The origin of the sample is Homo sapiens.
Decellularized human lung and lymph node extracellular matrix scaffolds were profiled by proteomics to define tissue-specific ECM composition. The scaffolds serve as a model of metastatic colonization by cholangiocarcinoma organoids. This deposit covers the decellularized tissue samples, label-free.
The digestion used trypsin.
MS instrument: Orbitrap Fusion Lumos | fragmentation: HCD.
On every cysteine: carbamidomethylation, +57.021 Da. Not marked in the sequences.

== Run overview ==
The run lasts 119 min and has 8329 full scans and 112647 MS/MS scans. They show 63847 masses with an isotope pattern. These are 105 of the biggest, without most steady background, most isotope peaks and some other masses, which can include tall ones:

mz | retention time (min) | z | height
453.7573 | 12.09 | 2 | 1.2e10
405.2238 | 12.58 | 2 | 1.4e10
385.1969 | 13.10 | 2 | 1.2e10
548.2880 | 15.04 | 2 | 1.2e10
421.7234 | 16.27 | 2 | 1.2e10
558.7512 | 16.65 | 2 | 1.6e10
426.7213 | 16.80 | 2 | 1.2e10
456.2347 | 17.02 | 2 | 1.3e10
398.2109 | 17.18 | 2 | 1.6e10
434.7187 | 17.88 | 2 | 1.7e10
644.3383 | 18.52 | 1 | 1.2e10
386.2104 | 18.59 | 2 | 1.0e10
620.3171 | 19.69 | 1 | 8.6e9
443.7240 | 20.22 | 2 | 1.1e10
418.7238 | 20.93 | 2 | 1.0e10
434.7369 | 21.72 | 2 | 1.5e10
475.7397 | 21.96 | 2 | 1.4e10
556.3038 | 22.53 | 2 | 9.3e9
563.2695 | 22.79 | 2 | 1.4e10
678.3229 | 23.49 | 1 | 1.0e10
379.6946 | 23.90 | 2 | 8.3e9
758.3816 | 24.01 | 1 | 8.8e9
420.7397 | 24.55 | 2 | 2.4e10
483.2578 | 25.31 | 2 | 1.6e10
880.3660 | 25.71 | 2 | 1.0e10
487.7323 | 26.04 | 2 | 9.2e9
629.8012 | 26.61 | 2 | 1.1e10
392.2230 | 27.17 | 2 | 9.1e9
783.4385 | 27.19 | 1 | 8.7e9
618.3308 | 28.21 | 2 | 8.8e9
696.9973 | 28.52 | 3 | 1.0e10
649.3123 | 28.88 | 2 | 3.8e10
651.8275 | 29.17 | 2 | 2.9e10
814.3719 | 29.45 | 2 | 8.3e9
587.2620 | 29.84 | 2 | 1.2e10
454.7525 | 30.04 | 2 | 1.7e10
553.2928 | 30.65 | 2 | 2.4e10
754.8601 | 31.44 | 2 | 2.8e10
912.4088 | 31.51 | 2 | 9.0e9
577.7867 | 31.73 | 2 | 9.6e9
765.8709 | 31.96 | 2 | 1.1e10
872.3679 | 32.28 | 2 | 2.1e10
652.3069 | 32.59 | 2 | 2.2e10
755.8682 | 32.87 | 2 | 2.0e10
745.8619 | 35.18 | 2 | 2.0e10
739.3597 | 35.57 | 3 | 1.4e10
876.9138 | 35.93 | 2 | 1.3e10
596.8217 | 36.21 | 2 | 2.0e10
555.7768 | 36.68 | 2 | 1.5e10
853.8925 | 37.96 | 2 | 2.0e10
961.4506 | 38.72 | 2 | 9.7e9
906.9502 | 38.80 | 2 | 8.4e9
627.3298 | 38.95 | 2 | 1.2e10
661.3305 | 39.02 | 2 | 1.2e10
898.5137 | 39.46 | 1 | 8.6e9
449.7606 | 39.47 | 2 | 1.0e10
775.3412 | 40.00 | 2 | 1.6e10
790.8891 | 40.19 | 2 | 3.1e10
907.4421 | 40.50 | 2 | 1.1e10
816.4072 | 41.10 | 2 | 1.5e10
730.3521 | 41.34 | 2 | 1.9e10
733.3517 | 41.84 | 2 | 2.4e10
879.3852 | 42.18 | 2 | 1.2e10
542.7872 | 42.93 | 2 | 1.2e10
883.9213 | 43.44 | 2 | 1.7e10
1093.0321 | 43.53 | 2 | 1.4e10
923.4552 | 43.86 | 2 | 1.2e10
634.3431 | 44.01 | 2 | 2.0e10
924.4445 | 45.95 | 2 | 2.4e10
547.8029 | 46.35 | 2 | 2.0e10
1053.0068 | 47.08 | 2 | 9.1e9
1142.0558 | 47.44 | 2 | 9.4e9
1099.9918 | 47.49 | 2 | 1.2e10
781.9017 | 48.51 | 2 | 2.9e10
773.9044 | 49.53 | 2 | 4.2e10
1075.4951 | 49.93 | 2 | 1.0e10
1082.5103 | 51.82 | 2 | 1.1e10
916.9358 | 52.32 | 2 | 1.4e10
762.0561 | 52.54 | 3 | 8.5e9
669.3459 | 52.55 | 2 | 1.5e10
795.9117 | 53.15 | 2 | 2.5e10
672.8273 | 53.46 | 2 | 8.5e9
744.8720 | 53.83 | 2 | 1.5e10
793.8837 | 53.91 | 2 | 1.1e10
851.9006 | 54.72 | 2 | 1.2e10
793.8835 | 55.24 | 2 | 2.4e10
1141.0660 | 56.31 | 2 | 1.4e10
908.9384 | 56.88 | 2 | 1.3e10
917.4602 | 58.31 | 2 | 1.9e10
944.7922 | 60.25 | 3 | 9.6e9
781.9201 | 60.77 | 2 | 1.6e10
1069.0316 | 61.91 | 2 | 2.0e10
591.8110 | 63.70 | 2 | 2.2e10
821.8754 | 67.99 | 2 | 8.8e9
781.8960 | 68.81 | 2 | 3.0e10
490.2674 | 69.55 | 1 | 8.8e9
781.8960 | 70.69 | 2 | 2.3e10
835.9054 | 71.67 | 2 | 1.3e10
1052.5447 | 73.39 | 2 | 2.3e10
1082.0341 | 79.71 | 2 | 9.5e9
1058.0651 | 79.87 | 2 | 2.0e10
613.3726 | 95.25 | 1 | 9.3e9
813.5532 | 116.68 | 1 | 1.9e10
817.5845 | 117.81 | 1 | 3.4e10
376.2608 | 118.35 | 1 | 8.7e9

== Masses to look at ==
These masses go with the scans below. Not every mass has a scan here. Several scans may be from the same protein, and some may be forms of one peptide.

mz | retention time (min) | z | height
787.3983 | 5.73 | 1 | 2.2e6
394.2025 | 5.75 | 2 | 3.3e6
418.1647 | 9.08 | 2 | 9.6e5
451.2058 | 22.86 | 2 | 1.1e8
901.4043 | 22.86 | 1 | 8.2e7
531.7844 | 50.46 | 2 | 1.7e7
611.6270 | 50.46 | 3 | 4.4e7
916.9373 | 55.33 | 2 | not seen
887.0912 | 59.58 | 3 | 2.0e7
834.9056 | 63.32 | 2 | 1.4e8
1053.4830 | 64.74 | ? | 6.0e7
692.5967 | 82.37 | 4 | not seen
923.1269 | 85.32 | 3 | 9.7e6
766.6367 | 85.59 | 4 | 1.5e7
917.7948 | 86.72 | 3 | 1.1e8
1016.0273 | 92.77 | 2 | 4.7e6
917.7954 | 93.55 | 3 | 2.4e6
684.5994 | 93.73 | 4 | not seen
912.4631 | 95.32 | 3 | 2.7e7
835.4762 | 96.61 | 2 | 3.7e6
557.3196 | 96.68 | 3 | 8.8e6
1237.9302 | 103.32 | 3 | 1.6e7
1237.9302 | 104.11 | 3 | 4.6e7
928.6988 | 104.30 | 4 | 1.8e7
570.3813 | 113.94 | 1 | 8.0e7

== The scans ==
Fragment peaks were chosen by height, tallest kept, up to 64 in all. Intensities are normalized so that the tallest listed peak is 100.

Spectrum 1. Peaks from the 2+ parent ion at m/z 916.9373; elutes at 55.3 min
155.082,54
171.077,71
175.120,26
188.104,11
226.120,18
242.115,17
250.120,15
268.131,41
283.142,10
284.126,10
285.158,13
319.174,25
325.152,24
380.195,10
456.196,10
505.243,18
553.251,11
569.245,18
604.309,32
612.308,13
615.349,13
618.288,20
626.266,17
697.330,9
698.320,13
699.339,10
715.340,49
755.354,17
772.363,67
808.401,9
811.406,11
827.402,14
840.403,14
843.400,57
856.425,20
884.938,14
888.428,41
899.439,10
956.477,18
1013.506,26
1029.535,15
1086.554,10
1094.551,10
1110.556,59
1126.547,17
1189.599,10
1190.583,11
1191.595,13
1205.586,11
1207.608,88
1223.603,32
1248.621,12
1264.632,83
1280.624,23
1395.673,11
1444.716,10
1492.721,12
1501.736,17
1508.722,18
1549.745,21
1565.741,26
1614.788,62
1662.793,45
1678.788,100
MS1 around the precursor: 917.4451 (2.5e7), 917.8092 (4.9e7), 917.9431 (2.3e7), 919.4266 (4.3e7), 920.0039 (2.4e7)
Rank 1: GPP(ox)GP(ox)MGPPGLAGPP(ox)GESGR
ID confidence: tentative, 60%
Other contenders: GP(ox)PGP(ox)MGPPGLAGPP(ox)GESGR (speculative, 5%); GPP(ox)GPM(ox)GPPGLAGPP(ox)GESGR (speculative, 5%)
Source protein: Collagen alpha-1(I) chain (COL1A1, P02452), if the peptide is right
Fragment matches under the best match: y1 175.120, y3 319.174, y5 505.243, y6 618.288, y7 715.340, y8 772.363, y9 843.400, y10 956.477, y11 1013.506, y12 1110.556, y13 1207.608, y13++ 604.309, y14 1264.632, y15 1395.673, y16 1508.722, y17 1565.741, y18 1678.788, y19++ 888.428, b2 155.082, b3 268.131, b4 325.152, b6 569.245, b7 626.266, y7-H2O 697.330, y7-NH3 698.320, y13-H2O 1189.599, y13-NH3 1190.583, b3-H2O 250.120, int P(ox)G 171.077, int AGP 226.120, int P(ox)GP(ox) 284.126, y13-NH3 isotope 1191.595

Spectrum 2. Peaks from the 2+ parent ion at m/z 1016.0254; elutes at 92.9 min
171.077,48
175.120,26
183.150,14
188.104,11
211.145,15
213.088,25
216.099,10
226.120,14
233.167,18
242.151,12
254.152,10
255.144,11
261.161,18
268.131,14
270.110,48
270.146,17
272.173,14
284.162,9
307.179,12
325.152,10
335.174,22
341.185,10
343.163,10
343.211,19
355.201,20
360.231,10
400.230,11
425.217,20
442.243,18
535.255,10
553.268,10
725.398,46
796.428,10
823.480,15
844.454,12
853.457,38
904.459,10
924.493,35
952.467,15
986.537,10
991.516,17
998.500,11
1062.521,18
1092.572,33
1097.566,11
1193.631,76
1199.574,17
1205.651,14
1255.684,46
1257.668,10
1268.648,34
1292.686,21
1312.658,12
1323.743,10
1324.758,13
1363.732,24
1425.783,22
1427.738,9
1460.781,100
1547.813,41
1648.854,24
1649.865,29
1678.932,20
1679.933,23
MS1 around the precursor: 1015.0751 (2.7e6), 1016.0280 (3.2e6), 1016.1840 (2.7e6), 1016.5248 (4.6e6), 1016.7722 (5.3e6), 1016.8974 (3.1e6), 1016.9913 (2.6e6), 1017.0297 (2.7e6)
Rank 1: GPN(deam)LTSPASITFTTGLEAPR
ID confidence: good, 95%
Source protein: Tenascin-X (TNXB, P22105)
Fragment matches: y1 175.120, y2 272.173, y3 343.211, y8 844.454, y9 991.516, y10 1092.572, y11 1205.651, y12 1292.686, y13 1363.732, y14 1460.781, y15 1547.813, y16 1648.854, b3 270.110, y2-NH3 255.144, y7-H2O 725.398, b6-H2O 553.268, int SPAS 343.163, y16 isotope 1649.865

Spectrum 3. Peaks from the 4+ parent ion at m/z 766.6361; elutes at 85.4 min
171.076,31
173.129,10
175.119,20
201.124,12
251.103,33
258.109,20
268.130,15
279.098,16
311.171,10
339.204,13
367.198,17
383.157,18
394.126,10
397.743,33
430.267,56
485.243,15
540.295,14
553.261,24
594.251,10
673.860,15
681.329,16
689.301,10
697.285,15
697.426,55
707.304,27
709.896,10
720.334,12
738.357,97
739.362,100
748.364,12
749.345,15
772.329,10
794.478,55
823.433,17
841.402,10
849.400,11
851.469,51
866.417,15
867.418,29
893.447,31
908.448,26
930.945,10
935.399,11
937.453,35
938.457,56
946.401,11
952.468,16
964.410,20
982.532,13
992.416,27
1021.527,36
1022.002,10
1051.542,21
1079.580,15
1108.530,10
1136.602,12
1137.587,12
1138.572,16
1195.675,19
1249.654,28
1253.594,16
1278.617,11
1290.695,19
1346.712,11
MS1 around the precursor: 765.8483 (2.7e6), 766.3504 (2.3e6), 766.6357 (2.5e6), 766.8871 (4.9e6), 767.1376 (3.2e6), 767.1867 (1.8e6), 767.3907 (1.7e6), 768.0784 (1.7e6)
Rank 1: GIP(ox)GPVGEQGLP(ox)GSP(ox)GPDGPP(ox)GPMGPPGLP(ox)GLK
ID confidence: speculative, 30%
Source protein: Collagen alpha-1(V) chain (COL5A1, P20908), if the peptide is right
Fragment matches: y4 430.267, y7 697.426, y8 794.478, y8++ 397.743, y10 982.532, y11 1079.580, y11++ 540.295, y12 1136.602, y13 1249.654, y14 1346.712, y14++ 673.860, y19++ 893.447, y22++ 1022.002, b10 908.448, b11 1021.527, b14 1278.617, int P(ox)GS 258.109, int P(ox)GP 268.130, int GPVG 311.171, int P(ox)GPV 367.198, int P(ox)GPD 383.157, int P(ox)GPVGE 553.261

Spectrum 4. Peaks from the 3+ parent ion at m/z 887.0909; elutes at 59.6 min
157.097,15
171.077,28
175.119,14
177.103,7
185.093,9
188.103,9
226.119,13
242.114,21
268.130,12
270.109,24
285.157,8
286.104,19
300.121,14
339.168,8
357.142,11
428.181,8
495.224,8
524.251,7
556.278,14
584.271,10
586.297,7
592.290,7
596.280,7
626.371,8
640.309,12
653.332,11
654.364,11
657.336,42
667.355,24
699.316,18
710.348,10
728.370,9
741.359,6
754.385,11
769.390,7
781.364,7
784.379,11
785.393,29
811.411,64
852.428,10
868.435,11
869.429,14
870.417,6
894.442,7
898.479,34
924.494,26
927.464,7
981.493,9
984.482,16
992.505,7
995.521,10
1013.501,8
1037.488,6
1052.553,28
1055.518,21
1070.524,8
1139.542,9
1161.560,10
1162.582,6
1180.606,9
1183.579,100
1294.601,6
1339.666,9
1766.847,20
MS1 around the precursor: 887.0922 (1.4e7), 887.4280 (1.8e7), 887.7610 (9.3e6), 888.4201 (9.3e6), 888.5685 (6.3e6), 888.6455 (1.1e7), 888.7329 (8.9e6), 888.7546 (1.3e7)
Rank 1: GFSGLQGPPGPPGSPGEQ(deam)GPSGASGPAGPR as its M+1 isotope
ID confidence: speculative, 35%
Source protein: Collagen alpha-1(I) chain (COL1A1, P02452), if the peptide is right
Fragment matches: y1 175.119, y9 769.390, y13 1139.542, y12-H2O 992.505, a2 177.103

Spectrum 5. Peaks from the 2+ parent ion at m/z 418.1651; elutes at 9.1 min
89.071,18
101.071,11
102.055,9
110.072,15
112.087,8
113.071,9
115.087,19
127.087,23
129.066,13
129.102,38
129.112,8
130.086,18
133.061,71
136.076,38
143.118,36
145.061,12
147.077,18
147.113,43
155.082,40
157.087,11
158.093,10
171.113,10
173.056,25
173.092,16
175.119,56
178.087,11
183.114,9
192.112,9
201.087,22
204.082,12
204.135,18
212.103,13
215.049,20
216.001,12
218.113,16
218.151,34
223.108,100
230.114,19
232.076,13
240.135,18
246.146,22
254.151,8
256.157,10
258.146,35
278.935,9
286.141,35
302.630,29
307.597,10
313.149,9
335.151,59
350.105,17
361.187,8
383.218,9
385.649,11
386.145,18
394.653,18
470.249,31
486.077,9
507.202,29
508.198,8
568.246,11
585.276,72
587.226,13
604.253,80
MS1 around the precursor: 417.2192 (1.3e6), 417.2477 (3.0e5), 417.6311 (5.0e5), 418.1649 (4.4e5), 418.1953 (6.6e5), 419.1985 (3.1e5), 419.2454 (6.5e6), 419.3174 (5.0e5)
Rank 1: ACPGDCR
ID confidence: good, 95%
Source protein: Tenascin-X (TNXB, P22105)
Fragment matches: y1 175.119, y2 335.151, y4 507.202, y5 604.253, y5++ 302.630, b2 232.076, b4 386.145, y1-NH3 158.093, y5-NH3 587.226, a2 204.082, imm. R-NH3 112.087, imm. R 129.112

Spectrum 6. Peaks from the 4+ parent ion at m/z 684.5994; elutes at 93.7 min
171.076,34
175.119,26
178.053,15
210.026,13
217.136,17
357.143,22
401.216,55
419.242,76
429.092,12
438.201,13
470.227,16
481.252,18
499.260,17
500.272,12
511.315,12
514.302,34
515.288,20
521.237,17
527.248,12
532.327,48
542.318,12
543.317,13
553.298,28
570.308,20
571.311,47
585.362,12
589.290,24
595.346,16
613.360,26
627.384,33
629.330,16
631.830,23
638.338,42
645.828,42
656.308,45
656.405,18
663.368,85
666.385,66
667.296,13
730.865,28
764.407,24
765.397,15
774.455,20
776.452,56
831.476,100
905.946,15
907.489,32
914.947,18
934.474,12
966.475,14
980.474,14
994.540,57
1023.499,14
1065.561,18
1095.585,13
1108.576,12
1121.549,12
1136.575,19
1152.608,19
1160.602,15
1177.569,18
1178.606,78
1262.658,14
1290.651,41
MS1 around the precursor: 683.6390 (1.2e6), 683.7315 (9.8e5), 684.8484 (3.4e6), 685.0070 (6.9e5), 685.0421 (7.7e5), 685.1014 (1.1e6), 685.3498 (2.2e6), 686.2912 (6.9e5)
Rank 1: GPP(ox)GRP(ox)GLP(ox)GADGLP(ox)GPP(ox)GTMLMLPFR
ID confidence: tentative, 40%
Other contenders: GP(ox)PGRP(ox)GLP(ox)GADGLP(ox)GPP(ox)GTMLMLPFR (speculative, 30%)
Source protein: Collagen alpha-1(V) chain (COL5A1, P20908) (or a close relative), if the peptide is right
Fragment matches under the best match: y1 175.119, y3 419.242, y4 532.327, y5 663.368, y6 776.452, y7 907.489, y9 1065.561, y10 1178.606, y11++ 638.338, b5 481.252, b8 764.407, b10 934.474, b13 1177.569, b13++ 589.290, b14 1290.651, b14++ 645.828, b16++ 730.865, b20++ 914.947, b21++ 980.474, y10-H2O 1160.602, y11-H2O++ 629.330, b20-H2O++ 905.946, a14 1262.658, int P(ox)G 171.076, int P(ox)GAD 357.143, int P(ox)GPP(ox)G 438.201, int P(ox)GADGL 527.248

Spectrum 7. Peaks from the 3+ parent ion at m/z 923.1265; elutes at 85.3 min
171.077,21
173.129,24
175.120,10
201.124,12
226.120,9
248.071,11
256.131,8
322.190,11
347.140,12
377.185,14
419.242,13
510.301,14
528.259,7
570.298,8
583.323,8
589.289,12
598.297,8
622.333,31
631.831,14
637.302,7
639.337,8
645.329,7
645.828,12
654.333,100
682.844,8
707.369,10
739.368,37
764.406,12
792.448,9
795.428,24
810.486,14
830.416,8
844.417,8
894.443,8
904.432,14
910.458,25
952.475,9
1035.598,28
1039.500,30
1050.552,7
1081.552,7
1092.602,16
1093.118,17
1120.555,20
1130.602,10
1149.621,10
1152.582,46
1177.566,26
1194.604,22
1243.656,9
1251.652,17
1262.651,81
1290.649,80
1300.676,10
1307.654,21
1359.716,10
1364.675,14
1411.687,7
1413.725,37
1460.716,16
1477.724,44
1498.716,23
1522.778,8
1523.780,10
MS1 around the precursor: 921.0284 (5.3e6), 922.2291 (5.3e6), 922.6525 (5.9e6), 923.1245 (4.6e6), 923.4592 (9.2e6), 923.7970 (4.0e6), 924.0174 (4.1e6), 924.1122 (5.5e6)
Rank 1: GPP(ox)GRP(ox)GLP(ox)GADGLP(ox)GP(ox)P(ox)GTMLM(ox)LPFR
ID confidence: speculative, 25%
Other contenders: GP(ox)P(ox)GRPGLP(ox)GADGLP(ox)GP(ox)P(ox)GTMLM(ox)LPFR (speculative, 20%); GP(ox)PGRP(ox)GLP(ox)GADGLP(ox)GP(ox)P(ox)GTMLM(ox)LPFR (speculative, 20%)
Source protein: Collagen alpha-1(V) chain (COL5A1, P20908) (or a close relative), if the peptide is right
Fragment matches under the best match: y1 175.120, y2 322.190, y3 419.242, y6 792.448, y9 1081.552, y10 1194.604, y11 1307.654, y11++ 654.333, y12 1364.675, y12++ 682.844, y13 1477.724, y13++ 739.368, b8 764.406, b12 1120.555, b13 1177.566, b13++ 589.289, b14 1290.649, b14++ 645.828, b16 1460.716, y10-CH4SO 1130.602, y11-CH4SO 1243.656, y11-CH4SO++ 622.333, y11-H2O++ 645.329, y12-CH4SO 1300.676, y13-CH4SO 1413.725, y13-CH4SO++ 707.369, a14 1262.651, int P(ox)G 171.077

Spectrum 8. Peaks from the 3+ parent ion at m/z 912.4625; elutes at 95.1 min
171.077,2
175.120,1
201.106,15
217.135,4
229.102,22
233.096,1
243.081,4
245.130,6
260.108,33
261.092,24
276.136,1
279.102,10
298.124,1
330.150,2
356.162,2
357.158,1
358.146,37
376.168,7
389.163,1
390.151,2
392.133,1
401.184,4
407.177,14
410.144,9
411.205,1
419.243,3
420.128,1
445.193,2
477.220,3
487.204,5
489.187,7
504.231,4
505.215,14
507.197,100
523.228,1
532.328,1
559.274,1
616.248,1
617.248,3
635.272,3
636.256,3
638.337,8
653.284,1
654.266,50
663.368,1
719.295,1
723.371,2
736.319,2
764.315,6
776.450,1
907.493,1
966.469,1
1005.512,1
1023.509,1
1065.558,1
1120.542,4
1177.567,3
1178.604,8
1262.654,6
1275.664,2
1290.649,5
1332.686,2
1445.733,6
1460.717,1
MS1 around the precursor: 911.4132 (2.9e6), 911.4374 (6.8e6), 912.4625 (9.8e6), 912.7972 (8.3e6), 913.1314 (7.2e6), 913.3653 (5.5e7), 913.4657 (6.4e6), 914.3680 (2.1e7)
Rank 1: GPP(ox)GRP(ox)GLP(ox)GADGLP(ox)GPP(ox)GTMLMLPFR
ID confidence: speculative, 15%
Other contenders: GP(ox)PGRP(ox)GLP(ox)GADGLP(ox)GPP(ox)GTMLMLPFR (speculative, 10%); GP(ox)P(ox)GRPGLP(ox)GADGLP(ox)GPP(ox)GTMLMLPFR (speculative, 10%); GP(ox)P(ox)GRP(ox)GLPGADGLP(ox)GPP(ox)GTMLMLPFR (speculative, 5%)
Source protein: Collagen alpha-1(V) chain (COL5A1, P20908) (or a close relative), if the peptide is right
Fragment matches under the best match: y1 175.120, y3 419.243, y4 532.328, y5 663.368, y6 776.450, y7 907.493, y9 1065.558, y10 1178.604, y11 1275.664, y11++ 638.337, y12 1332.686, y13 1445.733, y13++ 723.371, b11 1005.512, b12 1120.542, b13 1177.567, b14 1290.649, b16 1460.717, a14 1262.654

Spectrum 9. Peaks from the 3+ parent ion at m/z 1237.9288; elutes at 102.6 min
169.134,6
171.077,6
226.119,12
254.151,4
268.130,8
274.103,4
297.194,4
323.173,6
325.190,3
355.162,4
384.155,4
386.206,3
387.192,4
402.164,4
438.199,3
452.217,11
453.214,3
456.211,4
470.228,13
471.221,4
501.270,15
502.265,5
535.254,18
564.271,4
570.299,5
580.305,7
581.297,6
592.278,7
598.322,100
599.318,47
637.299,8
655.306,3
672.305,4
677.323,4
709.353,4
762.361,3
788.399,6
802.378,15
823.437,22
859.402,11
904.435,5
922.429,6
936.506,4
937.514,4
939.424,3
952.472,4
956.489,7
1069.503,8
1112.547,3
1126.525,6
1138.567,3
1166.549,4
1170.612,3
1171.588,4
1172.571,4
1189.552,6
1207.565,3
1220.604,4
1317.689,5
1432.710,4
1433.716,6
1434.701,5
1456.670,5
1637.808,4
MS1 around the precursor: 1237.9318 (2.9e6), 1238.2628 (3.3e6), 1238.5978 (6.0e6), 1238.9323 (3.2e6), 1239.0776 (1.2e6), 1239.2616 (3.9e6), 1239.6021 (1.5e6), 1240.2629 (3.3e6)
Rank 1: TGDAGPVGP(ox)PGPP(ox)GPP(ox)GP(ox)PGPPSAGFDFSFLPQPPQEK
ID confidence: speculative, 15%
Other contenders: TGDAGPVGP(ox)PGPP(ox)GPP(ox)GPPGPP(ox)SAGFDFSFLPQPPQEK (speculative, 15%)
Source protein: Collagen alpha-1(I) chain (COL1A1, P02452), if the peptide is right
Fragment matches under the best match: y4 501.270, y5 598.322, y7 823.437, y8 936.506, y10 1170.612, y11 1317.689, y12 1432.710, b3 274.103, b5 402.164, b8 655.306, b11 922.429, b14 1189.552, b17 1456.670, y3-H2O 386.206, y3-NH3 387.192, y5-H2O 580.305, y5-NH3 581.297, y6-NH3 709.353, b5-H2O 384.155, b8-H2O 637.299, int GP(ox) 171.077, int PQ 226.119, int GPV 254.151, int GP(ox)P 268.130, int PQP 323.173, int AGPV 325.190, int PQE 355.162, int P(ox)GPP(ox)G 438.199, int PPQE 452.217, int P(ox)PGPP(ox)G 535.254, int PQPPQE 677.323, y8 isotope 937.514

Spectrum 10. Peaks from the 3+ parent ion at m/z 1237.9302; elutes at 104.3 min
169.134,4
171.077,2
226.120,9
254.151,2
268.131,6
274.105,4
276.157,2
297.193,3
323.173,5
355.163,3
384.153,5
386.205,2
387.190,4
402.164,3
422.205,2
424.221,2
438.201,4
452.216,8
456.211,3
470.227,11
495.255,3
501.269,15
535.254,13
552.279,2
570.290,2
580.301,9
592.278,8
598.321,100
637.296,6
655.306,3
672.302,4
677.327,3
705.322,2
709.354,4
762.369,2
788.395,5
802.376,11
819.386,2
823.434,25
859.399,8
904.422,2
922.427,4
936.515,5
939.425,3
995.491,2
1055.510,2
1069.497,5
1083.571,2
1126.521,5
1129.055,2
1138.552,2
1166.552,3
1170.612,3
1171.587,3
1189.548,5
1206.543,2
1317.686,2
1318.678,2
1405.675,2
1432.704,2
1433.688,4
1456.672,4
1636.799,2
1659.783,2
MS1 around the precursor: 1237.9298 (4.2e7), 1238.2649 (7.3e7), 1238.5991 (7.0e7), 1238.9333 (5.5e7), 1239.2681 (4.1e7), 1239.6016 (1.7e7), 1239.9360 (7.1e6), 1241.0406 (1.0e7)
Rank 1: TGDAGPVGPP(ox)GPP(ox)GPP(ox)GP(ox)PGPPSAGFDFSFLPQPPQEK
ID confidence: speculative, 15%
Other contenders: TGDAGPVGPP(ox)GPP(ox)GP(ox)PGPP(ox)GPPSAGFDFSFLPQPPQEK (speculative, 15%)
Source protein: Collagen alpha-1(I) chain (COL1A1, P02452), if the peptide is right
Fragment matches under the best match: y2 276.157, y4 501.269, y5 598.321, y7 823.434, y8 936.515, y9 1083.571, y10 1170.612, y11 1317.686, y12 1432.704, y14 1636.799, b3 274.105, b5 402.164, b8 655.306, b11 922.427, b14 1189.548, b17 1456.672, y3-H2O 386.205, y3-NH3 387.190, y6-NH3 709.354, b5-H2O 384.153, b8-H2O 637.296, b11-H2O 904.422, int P(ox)G 171.077, int PQ 226.120, int GPV 254.151, int GPP(ox) 268.131, int PQP 323.173, int PQE 355.163, int P(ox)GPP(ox)G 438.201, int PPQE 452.216, int PP(ox)GPP(ox)G 535.254, int PQPPQE 677.327

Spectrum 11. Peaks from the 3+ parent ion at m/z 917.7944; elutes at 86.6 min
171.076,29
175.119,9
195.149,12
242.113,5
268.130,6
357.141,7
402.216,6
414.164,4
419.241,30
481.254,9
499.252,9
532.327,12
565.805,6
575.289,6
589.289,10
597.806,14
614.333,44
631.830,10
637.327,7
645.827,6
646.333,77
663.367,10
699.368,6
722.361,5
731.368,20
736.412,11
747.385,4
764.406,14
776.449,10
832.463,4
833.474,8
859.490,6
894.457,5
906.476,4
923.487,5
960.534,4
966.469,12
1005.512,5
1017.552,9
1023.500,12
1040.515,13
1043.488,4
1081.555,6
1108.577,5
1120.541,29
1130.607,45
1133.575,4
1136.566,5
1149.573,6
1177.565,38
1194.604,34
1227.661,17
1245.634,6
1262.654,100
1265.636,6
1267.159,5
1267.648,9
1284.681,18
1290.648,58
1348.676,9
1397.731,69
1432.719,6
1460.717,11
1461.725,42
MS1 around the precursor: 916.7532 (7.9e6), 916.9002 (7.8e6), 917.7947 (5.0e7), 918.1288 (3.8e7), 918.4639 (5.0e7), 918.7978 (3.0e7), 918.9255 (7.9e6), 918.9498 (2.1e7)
Rank 1: GP(ox)PGRP(ox)GLP(ox)GADGLP(ox)GPP(ox)GTM(ox)LMLPFR
ID confidence: tentative, 40%
Other contenders: GPP(ox)GRP(ox)GLP(ox)GADGLP(ox)GPP(ox)GTM(ox)LMLPFR (speculative, 30%)
Source protein: Collagen alpha-1(V) chain (COL5A1, P20908) (or a close relative), if the peptide is right
Fragment matches under the best match: y1 175.119, y3 419.241, y4 532.327, y5 663.367, y6 776.449, y7 923.487, y9 1081.555, y10 1194.604, y10++ 597.806, y11++ 646.333, y12 1348.676, y13 1461.725, y13++ 731.368, b2 171.076, b3 268.130, b5 481.254, b8 764.406, b11 1005.512, b12 1120.541, b13 1177.565, b13++ 589.289, b14 1290.648, b14++ 645.827, b16 1460.717, y3-NH3 402.216, y7-CH4SO 859.490, y8-CH4SO 960.534, y9-CH4SO 1017.552, y10-CH4SO 1130.607, y10-CH4SO++ 565.805, y11-CH4SO 1227.661, y11-CH4SO++ 614.333, y11-H2O++ 637.327, y12-CH4SO 1284.681, y13-CH4SO 1397.731, y13-CH4SO++ 699.368, b8-NH3 747.385, a8 736.412, a13 1149.573, a14 1262.654, a16 1432.719, int P(ox)GA 242.113, int P(ox)GAD 357.141, int P(ox)GADG 414.164

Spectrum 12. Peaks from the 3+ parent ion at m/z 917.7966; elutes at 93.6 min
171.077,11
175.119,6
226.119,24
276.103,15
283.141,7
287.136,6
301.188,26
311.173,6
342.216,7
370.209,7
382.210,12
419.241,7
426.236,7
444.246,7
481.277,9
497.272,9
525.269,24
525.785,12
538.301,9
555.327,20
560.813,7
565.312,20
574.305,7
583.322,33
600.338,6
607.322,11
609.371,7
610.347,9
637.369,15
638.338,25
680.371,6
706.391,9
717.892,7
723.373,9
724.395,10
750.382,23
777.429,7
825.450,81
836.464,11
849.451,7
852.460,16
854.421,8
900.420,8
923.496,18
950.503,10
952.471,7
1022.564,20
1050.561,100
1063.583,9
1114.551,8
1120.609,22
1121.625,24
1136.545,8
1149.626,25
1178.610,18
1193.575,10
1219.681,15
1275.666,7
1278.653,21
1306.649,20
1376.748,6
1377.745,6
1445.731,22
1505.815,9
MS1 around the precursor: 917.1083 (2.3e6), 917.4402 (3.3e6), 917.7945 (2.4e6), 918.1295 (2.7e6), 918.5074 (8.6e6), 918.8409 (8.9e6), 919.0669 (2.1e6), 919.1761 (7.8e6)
Rank 1: GP(ox)P(ox)GRP(ox)GLP(ox)GADGLP(ox)GPPGTMLM(ox)LPFR
ID confidence: speculative, 25%
Other contenders: GP(ox)P(ox)GRP(ox)GLP(ox)GADGLP(ox)GPP(ox)GTMLMLPFR (speculative, 10%); GP(ox)P(ox)GRP(ox)GLP(ox)GADGLP(ox)GPPGTM(ox)LMLPFR (speculative, 5%)
Source protein: Collagen alpha-1(V) chain (COL5A1, P20908) (or a close relative), if the peptide is right
Fragment matches under the best match: y1 175.119, y3 419.241, y7 923.496, y10 1178.610, y11 1275.666, y11++ 638.338, y13 1445.731, y13++ 723.373, b2 171.077, b12 1136.545, b13 1193.575, b14 1306.649, a14 1278.653

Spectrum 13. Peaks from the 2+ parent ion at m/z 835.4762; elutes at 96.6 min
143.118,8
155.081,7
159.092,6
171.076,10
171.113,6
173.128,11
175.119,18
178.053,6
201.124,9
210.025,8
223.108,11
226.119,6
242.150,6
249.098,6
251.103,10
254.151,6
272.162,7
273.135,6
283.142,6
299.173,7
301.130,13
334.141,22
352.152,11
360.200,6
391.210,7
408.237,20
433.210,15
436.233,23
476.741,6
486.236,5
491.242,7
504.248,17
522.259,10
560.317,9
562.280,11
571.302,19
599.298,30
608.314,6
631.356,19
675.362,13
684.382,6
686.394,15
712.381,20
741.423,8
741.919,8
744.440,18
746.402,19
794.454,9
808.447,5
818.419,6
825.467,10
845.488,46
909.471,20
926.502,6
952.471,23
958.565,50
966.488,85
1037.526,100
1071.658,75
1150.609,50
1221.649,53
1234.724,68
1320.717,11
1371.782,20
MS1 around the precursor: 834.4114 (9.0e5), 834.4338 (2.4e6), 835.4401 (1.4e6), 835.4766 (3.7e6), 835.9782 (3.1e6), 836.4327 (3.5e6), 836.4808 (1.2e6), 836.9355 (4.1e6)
Rank 1: GLQHYLLTLASIANR
ID confidence: firm, 99%
Source protein: A disintegrin and metalloproteinase with thrombospondin motifs 5 (ADAMTS5, Q9UNA0)
Fragment matches: y1 175.119, y3 360.200, y5 560.317, y6 631.356, y7 744.440, y8 845.488, y9 958.565, y10 1071.658, y11 1234.724, y12 1371.782, y12++ 686.394, b2 171.113, b3 299.173, b4 436.233, b5 599.298, b6 712.381, b7 825.467, y13-H2O++ 741.423, b7-NH3 808.447, a2 143.118, a4 408.237, a5 571.302, a6 684.382, int SI-CO 173.128, int SI 201.124, int LQ 242.150, int LAS-H2O 254.151, int LAS 272.162, int HY-CO 273.135, int HY 301.130, y13-H2O++ isotope 741.919
Looks chimeric with: SYTVAIAGYALAQMGR (2+), giving b2 251.103, b3 352.152, y4 491.242, b5 522.259, y5 562.280, y6 675.362, y7 746.402, y8 909.471, y9 966.488, y10 1037.526, y11 1150.609, y12 1221.649, y13 1320.717

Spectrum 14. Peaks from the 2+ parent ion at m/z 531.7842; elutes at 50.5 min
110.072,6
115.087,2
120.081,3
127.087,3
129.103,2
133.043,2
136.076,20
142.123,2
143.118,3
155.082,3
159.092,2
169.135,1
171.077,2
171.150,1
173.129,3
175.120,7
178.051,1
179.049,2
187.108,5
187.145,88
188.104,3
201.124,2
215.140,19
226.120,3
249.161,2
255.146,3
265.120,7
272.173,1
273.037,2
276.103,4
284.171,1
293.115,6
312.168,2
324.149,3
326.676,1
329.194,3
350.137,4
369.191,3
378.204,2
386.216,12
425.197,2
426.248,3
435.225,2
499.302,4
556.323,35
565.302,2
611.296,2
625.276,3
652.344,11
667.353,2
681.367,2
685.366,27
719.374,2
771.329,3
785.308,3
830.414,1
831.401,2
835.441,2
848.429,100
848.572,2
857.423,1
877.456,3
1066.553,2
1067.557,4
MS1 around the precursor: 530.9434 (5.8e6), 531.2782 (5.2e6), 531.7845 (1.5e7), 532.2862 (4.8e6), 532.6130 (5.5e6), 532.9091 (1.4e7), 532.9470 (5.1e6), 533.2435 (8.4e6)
Rank 1: TIYEGIGGPR
ID confidence: firm, 99%
Source protein: Collagen alpha-1(V) chain (COL5A1, P20908)
Fragment matches: y1 175.120, y2 272.173, y3 329.194, y4 386.216, y5 499.302, y6 556.323, y7 685.366, y8 848.429, b2 215.140, b3 378.204, y2-NH3 255.146, y3-NH3 312.168, y4-NH3 369.191, y7-H2O 667.353, y8-H2O 830.414, y8-NH3 831.401, a2 187.145, int GP-CO 127.087, int GP 155.082, int YE-CO 265.120, int YE 293.115, int YEG 350.137, imm. Y 136.076

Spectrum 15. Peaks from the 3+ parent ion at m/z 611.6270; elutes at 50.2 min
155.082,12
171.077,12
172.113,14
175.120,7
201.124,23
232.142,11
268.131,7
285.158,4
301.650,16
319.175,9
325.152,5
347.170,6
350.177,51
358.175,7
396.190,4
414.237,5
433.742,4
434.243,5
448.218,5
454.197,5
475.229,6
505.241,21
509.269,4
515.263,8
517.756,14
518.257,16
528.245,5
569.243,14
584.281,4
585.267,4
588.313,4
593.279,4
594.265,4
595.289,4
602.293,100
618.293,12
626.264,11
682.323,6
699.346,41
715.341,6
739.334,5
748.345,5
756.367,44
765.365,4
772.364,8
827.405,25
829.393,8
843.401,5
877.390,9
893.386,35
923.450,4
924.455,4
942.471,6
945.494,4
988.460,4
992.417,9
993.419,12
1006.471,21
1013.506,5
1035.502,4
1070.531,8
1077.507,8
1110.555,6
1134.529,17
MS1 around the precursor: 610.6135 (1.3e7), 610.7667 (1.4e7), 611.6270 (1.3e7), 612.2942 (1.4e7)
Rank 1: GPP(ox)GPM(ox)GPP(ox)GLAGPPGESGR
ID confidence: tentative, 40%
Other contenders: GPP(ox)GP(ox)MGPP(ox)GLAGPPGESGR (speculative, 20%)
Source protein: Collagen alpha-1(I) chain (COL1A1, P02452), if the peptide is right
Fragment matches under the best match: y1 175.120, y2 232.142, y3 319.175, y4 448.218, y5 505.241, y6 602.293, y6++ 301.650, y7 699.346, y7++ 350.177, y8 756.367, y9 827.405, y12 1110.555, b2 155.082, b3 268.131, b4 325.152, b6 569.243, b7 626.264, b10 893.386, b11 1006.471, b12 1077.507, b13 1134.529, y6-H2O 584.281, y6-NH3 585.267, y7-NH3 682.323, y8-NH3 739.334, b9-CH4SO 772.364, b10-CH4SO 829.393, b11-CH4SO 942.471, b11-H2O 988.460, b12-CH4SO 1013.506, b13-CH4SO 1070.531, int P(ox)G 171.077

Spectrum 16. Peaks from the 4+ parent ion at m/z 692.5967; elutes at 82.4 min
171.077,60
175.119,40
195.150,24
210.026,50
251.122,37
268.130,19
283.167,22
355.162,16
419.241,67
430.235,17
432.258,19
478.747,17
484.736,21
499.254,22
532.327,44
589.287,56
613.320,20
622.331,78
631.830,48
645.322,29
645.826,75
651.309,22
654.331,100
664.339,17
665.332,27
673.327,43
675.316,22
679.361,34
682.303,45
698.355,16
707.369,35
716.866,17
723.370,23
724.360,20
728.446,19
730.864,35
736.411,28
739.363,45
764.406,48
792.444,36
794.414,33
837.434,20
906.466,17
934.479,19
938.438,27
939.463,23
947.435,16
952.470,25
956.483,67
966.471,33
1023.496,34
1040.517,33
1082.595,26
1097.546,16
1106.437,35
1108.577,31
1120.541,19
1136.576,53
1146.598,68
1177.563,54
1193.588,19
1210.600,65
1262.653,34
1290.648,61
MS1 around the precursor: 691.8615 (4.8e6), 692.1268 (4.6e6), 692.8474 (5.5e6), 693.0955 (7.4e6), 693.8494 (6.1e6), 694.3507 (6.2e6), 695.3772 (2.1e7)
Rank 1: none found

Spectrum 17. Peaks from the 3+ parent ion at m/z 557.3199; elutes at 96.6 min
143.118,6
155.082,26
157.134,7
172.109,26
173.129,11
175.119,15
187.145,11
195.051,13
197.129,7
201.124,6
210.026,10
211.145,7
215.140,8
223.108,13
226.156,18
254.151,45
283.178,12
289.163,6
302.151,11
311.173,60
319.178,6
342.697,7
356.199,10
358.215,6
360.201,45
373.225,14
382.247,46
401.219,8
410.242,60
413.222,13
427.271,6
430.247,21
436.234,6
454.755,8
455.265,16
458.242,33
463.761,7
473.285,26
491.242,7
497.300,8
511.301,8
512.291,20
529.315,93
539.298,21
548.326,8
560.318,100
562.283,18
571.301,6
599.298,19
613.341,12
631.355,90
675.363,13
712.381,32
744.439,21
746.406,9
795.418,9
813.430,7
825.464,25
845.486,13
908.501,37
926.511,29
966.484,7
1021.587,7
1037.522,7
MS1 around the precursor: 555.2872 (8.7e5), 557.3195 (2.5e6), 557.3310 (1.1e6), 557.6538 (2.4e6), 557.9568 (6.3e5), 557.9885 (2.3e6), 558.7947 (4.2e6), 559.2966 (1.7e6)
Same neutral mass as scan 13, at another charge and at about the same time. The peaks in common include scan 13's b6, b7, y1, y3, y5, y6, y7 and y8.
Rank 1: GLQHYLLTLASIANR
ID confidence: firm, 99%
Source protein: A disintegrin and metalloproteinase with thrombospondin motifs 5 (ADAMTS5, Q9UNA0)
Fragment matches: y1 175.119, y2 289.163, y3 360.201, y4 473.285, y5 560.318, y6 631.355, y7 744.439, y8 845.486, b4 436.234, b5 599.298, b6 712.381, b7 825.464, b8 926.511, b8++ 463.761, y6-H2O 613.341, b8-H2O 908.501, b8-H2O++ 454.755, b9-H2O 1021.587, b9-H2O++ 511.301, a2 143.118, a5 571.301

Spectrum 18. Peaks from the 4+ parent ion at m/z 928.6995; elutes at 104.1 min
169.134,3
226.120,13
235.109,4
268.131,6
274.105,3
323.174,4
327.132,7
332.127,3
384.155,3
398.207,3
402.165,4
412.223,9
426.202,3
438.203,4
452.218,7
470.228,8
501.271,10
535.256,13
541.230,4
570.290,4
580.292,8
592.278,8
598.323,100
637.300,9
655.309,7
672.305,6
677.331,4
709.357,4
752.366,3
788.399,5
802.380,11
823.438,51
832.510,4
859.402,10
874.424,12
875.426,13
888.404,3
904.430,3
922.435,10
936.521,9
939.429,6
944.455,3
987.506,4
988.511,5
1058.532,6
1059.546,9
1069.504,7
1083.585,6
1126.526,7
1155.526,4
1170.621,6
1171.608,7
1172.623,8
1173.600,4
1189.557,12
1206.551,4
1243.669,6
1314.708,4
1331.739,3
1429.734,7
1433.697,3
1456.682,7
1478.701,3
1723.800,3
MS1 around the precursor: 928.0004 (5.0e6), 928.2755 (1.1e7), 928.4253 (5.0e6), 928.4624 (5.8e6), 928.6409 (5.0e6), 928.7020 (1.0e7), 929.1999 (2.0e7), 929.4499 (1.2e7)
Rank 1: TGDAGPVGPP(ox)GPP(ox)GPP(ox)GPP(ox)GPPSAGFDFSFLPQPPQEK
ID confidence: speculative, 35%
Source protein: Collagen alpha-1(I) chain (COL1A1, P02452), if the peptide is right
Fragment matches: y4 501.271, y5 598.323, y7 823.438, y7++ 412.223, y8 936.521, y9 1083.585, y10 1170.621, b3 274.105, b5 402.165, b8 655.309, b9 752.366, b11 922.435, b14 1189.557, b17 1456.682, b20 1723.800, y6-NH3 709.357, b4-H2O 327.132, b5-H2O 384.155, b8-H2O 637.300, b11-H2O 904.430, int PQ 226.120, int FS 235.109, int GPP(ox) 268.131, int PQP 323.174, int P(ox)GPP(ox)G 438.203, int PPQE 452.218, int PP(ox)GPP(ox)G 535.256, int PQPPQE 677.331

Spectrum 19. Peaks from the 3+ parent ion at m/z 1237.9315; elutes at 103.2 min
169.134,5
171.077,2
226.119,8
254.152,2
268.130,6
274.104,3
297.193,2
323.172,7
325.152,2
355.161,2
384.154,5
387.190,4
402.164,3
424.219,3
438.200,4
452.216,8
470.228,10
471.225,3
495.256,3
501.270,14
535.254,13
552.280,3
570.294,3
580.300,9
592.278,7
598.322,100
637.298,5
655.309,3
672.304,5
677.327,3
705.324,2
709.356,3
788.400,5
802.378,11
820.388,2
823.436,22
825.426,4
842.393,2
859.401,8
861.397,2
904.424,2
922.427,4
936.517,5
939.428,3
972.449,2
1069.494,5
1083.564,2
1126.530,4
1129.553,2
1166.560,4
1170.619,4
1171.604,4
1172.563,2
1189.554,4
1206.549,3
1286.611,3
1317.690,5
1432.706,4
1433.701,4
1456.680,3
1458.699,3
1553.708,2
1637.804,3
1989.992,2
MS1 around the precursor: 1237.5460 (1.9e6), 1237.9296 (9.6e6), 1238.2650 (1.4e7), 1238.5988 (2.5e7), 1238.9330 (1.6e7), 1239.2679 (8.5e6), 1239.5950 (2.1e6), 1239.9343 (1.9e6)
Rank 1: TGDAGPVGP(ox)PGPP(ox)GPP(ox)GPP(ox)GPPSAGFDFSFLPQPPQEK
ID confidence: speculative, 20%
Other contenders: TGDAGPVGPP(ox)GP(ox)PGPP(ox)GPP(ox)GPPSAGFDFSFLPQPPQEK (speculative, 20%)
Source protein: Collagen alpha-1(I) chain (COL1A1, P02452), if the peptide is right
Fragment matches under the best match: y4 501.270, y5 598.322, y7 823.436, y8 936.517, y10 1170.619, y11 1317.690, y12 1432.706, b3 274.104, b5 402.164, b8 655.309, b11 922.427, b14 1189.554, b15 1286.611, b17 1456.680, y3-NH3 387.190, y6-NH3 709.356, b5-H2O 384.154, b8-H2O 637.298, b11-H2O 904.424, int GP(ox) 171.077, int PQ 226.119, int GPV 254.152, int GP(ox)P 268.130, int PQP 323.172, int GP(ox)PG 325.152, int PQE 355.161, int P(ox)GPP(ox)G 438.200, int PPQE 452.216, int P(ox)PGPP(ox)G 535.254, int PQPPQE 677.327, y12 isotope 1433.701

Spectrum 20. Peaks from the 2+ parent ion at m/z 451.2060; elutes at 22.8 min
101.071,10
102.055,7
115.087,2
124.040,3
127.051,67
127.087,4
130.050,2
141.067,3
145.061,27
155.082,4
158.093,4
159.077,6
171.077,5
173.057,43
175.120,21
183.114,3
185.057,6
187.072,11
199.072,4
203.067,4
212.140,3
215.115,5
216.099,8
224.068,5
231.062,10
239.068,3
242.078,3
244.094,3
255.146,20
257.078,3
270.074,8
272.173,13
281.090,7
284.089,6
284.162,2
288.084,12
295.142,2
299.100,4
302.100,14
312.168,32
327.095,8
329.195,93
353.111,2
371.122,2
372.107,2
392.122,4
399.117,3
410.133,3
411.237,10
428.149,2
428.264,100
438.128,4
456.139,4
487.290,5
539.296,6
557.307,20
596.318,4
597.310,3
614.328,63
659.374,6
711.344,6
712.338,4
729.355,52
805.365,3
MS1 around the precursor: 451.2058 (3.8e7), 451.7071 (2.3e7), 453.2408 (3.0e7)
Rank 1: GDDGEVGPR
ID confidence: firm, 99%
Source protein: Collagen alpha-1(V) chain (COL5A1, P20908)
Fragment matches: y1 175.120, y2 272.173, y3 329.195, y4 428.264, y5 557.307, y6 614.328, y7 729.355, b2 173.057, b3 288.084, y1-NH3 158.093, y2-NH3 255.146, y3-NH3 312.168, y4-NH3 411.237, y5-H2O 539.296, y6-H2O 596.318, y7-H2O 711.344, b3-H2O 270.074, b4-H2O 327.095, b5-H2O 456.139, a2 145.061, int GP-CO 127.087, int GP 155.082, int GE-CO 159.077, int GE 187.072, int DD-CO 203.067, int DD 231.062, int DGE-H2O 284.089, int DGE 302.100, imm. E 102.055

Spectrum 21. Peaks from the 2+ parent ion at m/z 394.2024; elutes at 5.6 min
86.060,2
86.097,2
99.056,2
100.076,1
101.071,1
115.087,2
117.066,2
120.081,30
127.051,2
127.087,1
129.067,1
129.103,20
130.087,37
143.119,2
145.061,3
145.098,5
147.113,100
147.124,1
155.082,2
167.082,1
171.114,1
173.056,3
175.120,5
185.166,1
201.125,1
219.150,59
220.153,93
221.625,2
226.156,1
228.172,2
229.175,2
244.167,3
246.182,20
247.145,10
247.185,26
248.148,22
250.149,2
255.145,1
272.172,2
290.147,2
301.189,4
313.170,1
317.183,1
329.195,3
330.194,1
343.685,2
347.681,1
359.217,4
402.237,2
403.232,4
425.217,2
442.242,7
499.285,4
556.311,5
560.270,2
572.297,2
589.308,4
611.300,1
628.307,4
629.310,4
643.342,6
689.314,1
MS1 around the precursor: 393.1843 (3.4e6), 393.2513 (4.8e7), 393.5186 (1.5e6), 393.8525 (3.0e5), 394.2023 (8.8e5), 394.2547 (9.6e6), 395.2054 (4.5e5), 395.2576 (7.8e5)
Rank 1: GSSGPTGPK
ID confidence: firm, 99%
Source protein: Collagen alpha-1(V) chain (COL5A1, P20908)
Fragment matches: y1 147.113, y2 244.167, y3 301.189, y4 402.237, y5 499.285, y5++ 250.149, y6 556.311, y7 643.342, b2 145.061, y1-H2O 129.103, y1-NH3 130.087, y2-H2O 226.156, y7-H2O++ 313.170, b2-H2O 127.051, a2 117.066

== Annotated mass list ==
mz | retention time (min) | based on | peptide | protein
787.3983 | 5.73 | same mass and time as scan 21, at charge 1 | GSSGPTGPK | COL5A1
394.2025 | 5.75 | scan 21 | GSSGPTGPK | COL5A1
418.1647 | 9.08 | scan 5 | ACPGDCR | TNXB
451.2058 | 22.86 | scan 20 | GDDGEVGPR | COL5A1
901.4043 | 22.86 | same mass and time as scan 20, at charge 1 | GDDGEVGPR | COL5A1
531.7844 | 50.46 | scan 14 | TIYEGIGGPR | COL5A1
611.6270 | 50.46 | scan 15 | GPP(ox)GPM(ox)GPP(ox)GLAGPPGESGR (only a guess) | COL1A1, if the peptide is right
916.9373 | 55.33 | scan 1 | GPP(ox)GP(ox)MGPPGLAGPP(ox)GESGR (uncertain) | COL1A1, if the peptide is right
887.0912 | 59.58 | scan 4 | GFSGLQGPPGPPGSPGEQ(deam)GPSGASGPAGPR as its M+1 isotope (only a guess) | COL1A1, if the peptide is right
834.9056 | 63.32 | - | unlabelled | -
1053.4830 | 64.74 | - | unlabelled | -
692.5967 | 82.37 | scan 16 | unlabelled | -
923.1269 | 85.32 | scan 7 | GPP(ox)GRP(ox)GLP(ox)GADGLP(ox)GP(ox)P(ox)GTMLM(ox)LPFR (only a guess) | COL5A1 (or a close relative), if the peptide is right
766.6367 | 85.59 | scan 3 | GIP(ox)GPVGEQGLP(ox)GSP(ox)GPDGPP(ox)GPMGPPGLP(ox)GLK (only a guess) | COL5A1, if the peptide is right
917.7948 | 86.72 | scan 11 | GP(ox)PGRP(ox)GLP(ox)GADGLP(ox)GPP(ox)GTM(ox)LMLPFR (only a guess) | COL5A1 (or a close relative), if the peptide is right
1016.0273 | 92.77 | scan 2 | GPN(deam)LTSPASITFTTGLEAPR | TNXB
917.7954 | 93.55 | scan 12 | GP(ox)P(ox)GRP(ox)GLP(ox)GADGLP(ox)GPPGTMLM(ox)LPFR (only a guess) | COL5A1 (or a close relative), if the peptide is right
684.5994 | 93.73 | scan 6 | GPP(ox)GRP(ox)GLP(ox)GADGLP(ox)GPP(ox)GTMLMLPFR (only a guess) | COL5A1 (or a close relative), if the peptide is right
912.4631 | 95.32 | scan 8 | GPP(ox)GRP(ox)GLP(ox)GADGLP(ox)GPP(ox)GTMLMLPFR (only a guess) | COL5A1 (or a close relative), if the peptide is right
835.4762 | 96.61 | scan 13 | GLQHYLLTLASIANR | ADAMTS5
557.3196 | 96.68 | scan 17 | GLQHYLLTLASIANR | ADAMTS5
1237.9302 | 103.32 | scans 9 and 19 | TGDAGPVGP(ox)PGPP(ox)GPP(ox)GPP(ox)GPPSAGFDFSFLPQPPQEK (only a guess) | COL1A1, if the peptide is right
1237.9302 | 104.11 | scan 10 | TGDAGPVGPP(ox)GPP(ox)GPP(ox)GP(ox)PGPPSAGFDFSFLPQPPQEK (only a guess) | COL1A1, if the peptide is right
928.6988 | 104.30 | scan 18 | TGDAGPVGPP(ox)GPP(ox)GPP(ox)GPP(ox)GPPSAGFDFSFLPQPPQEK (only a guess) | COL1A1, if the peptide is right
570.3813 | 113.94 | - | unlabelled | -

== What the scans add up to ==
- Scans 2 and 5: 2 peptides of Tenascin-X (TNXB, P22105). These scans cover residues 496-502 and 3918-3937 of its 4244 residues.
- Scans 14, 20 and 21: 3 peptides of Collagen alpha-1(V) chain (COL5A1, P20908). These scans cover residues 440-449, 664-672 and 1546-1554 of its 1838 residues. Scans 3, 6, 7, 8, 11 and 12 may belong here too.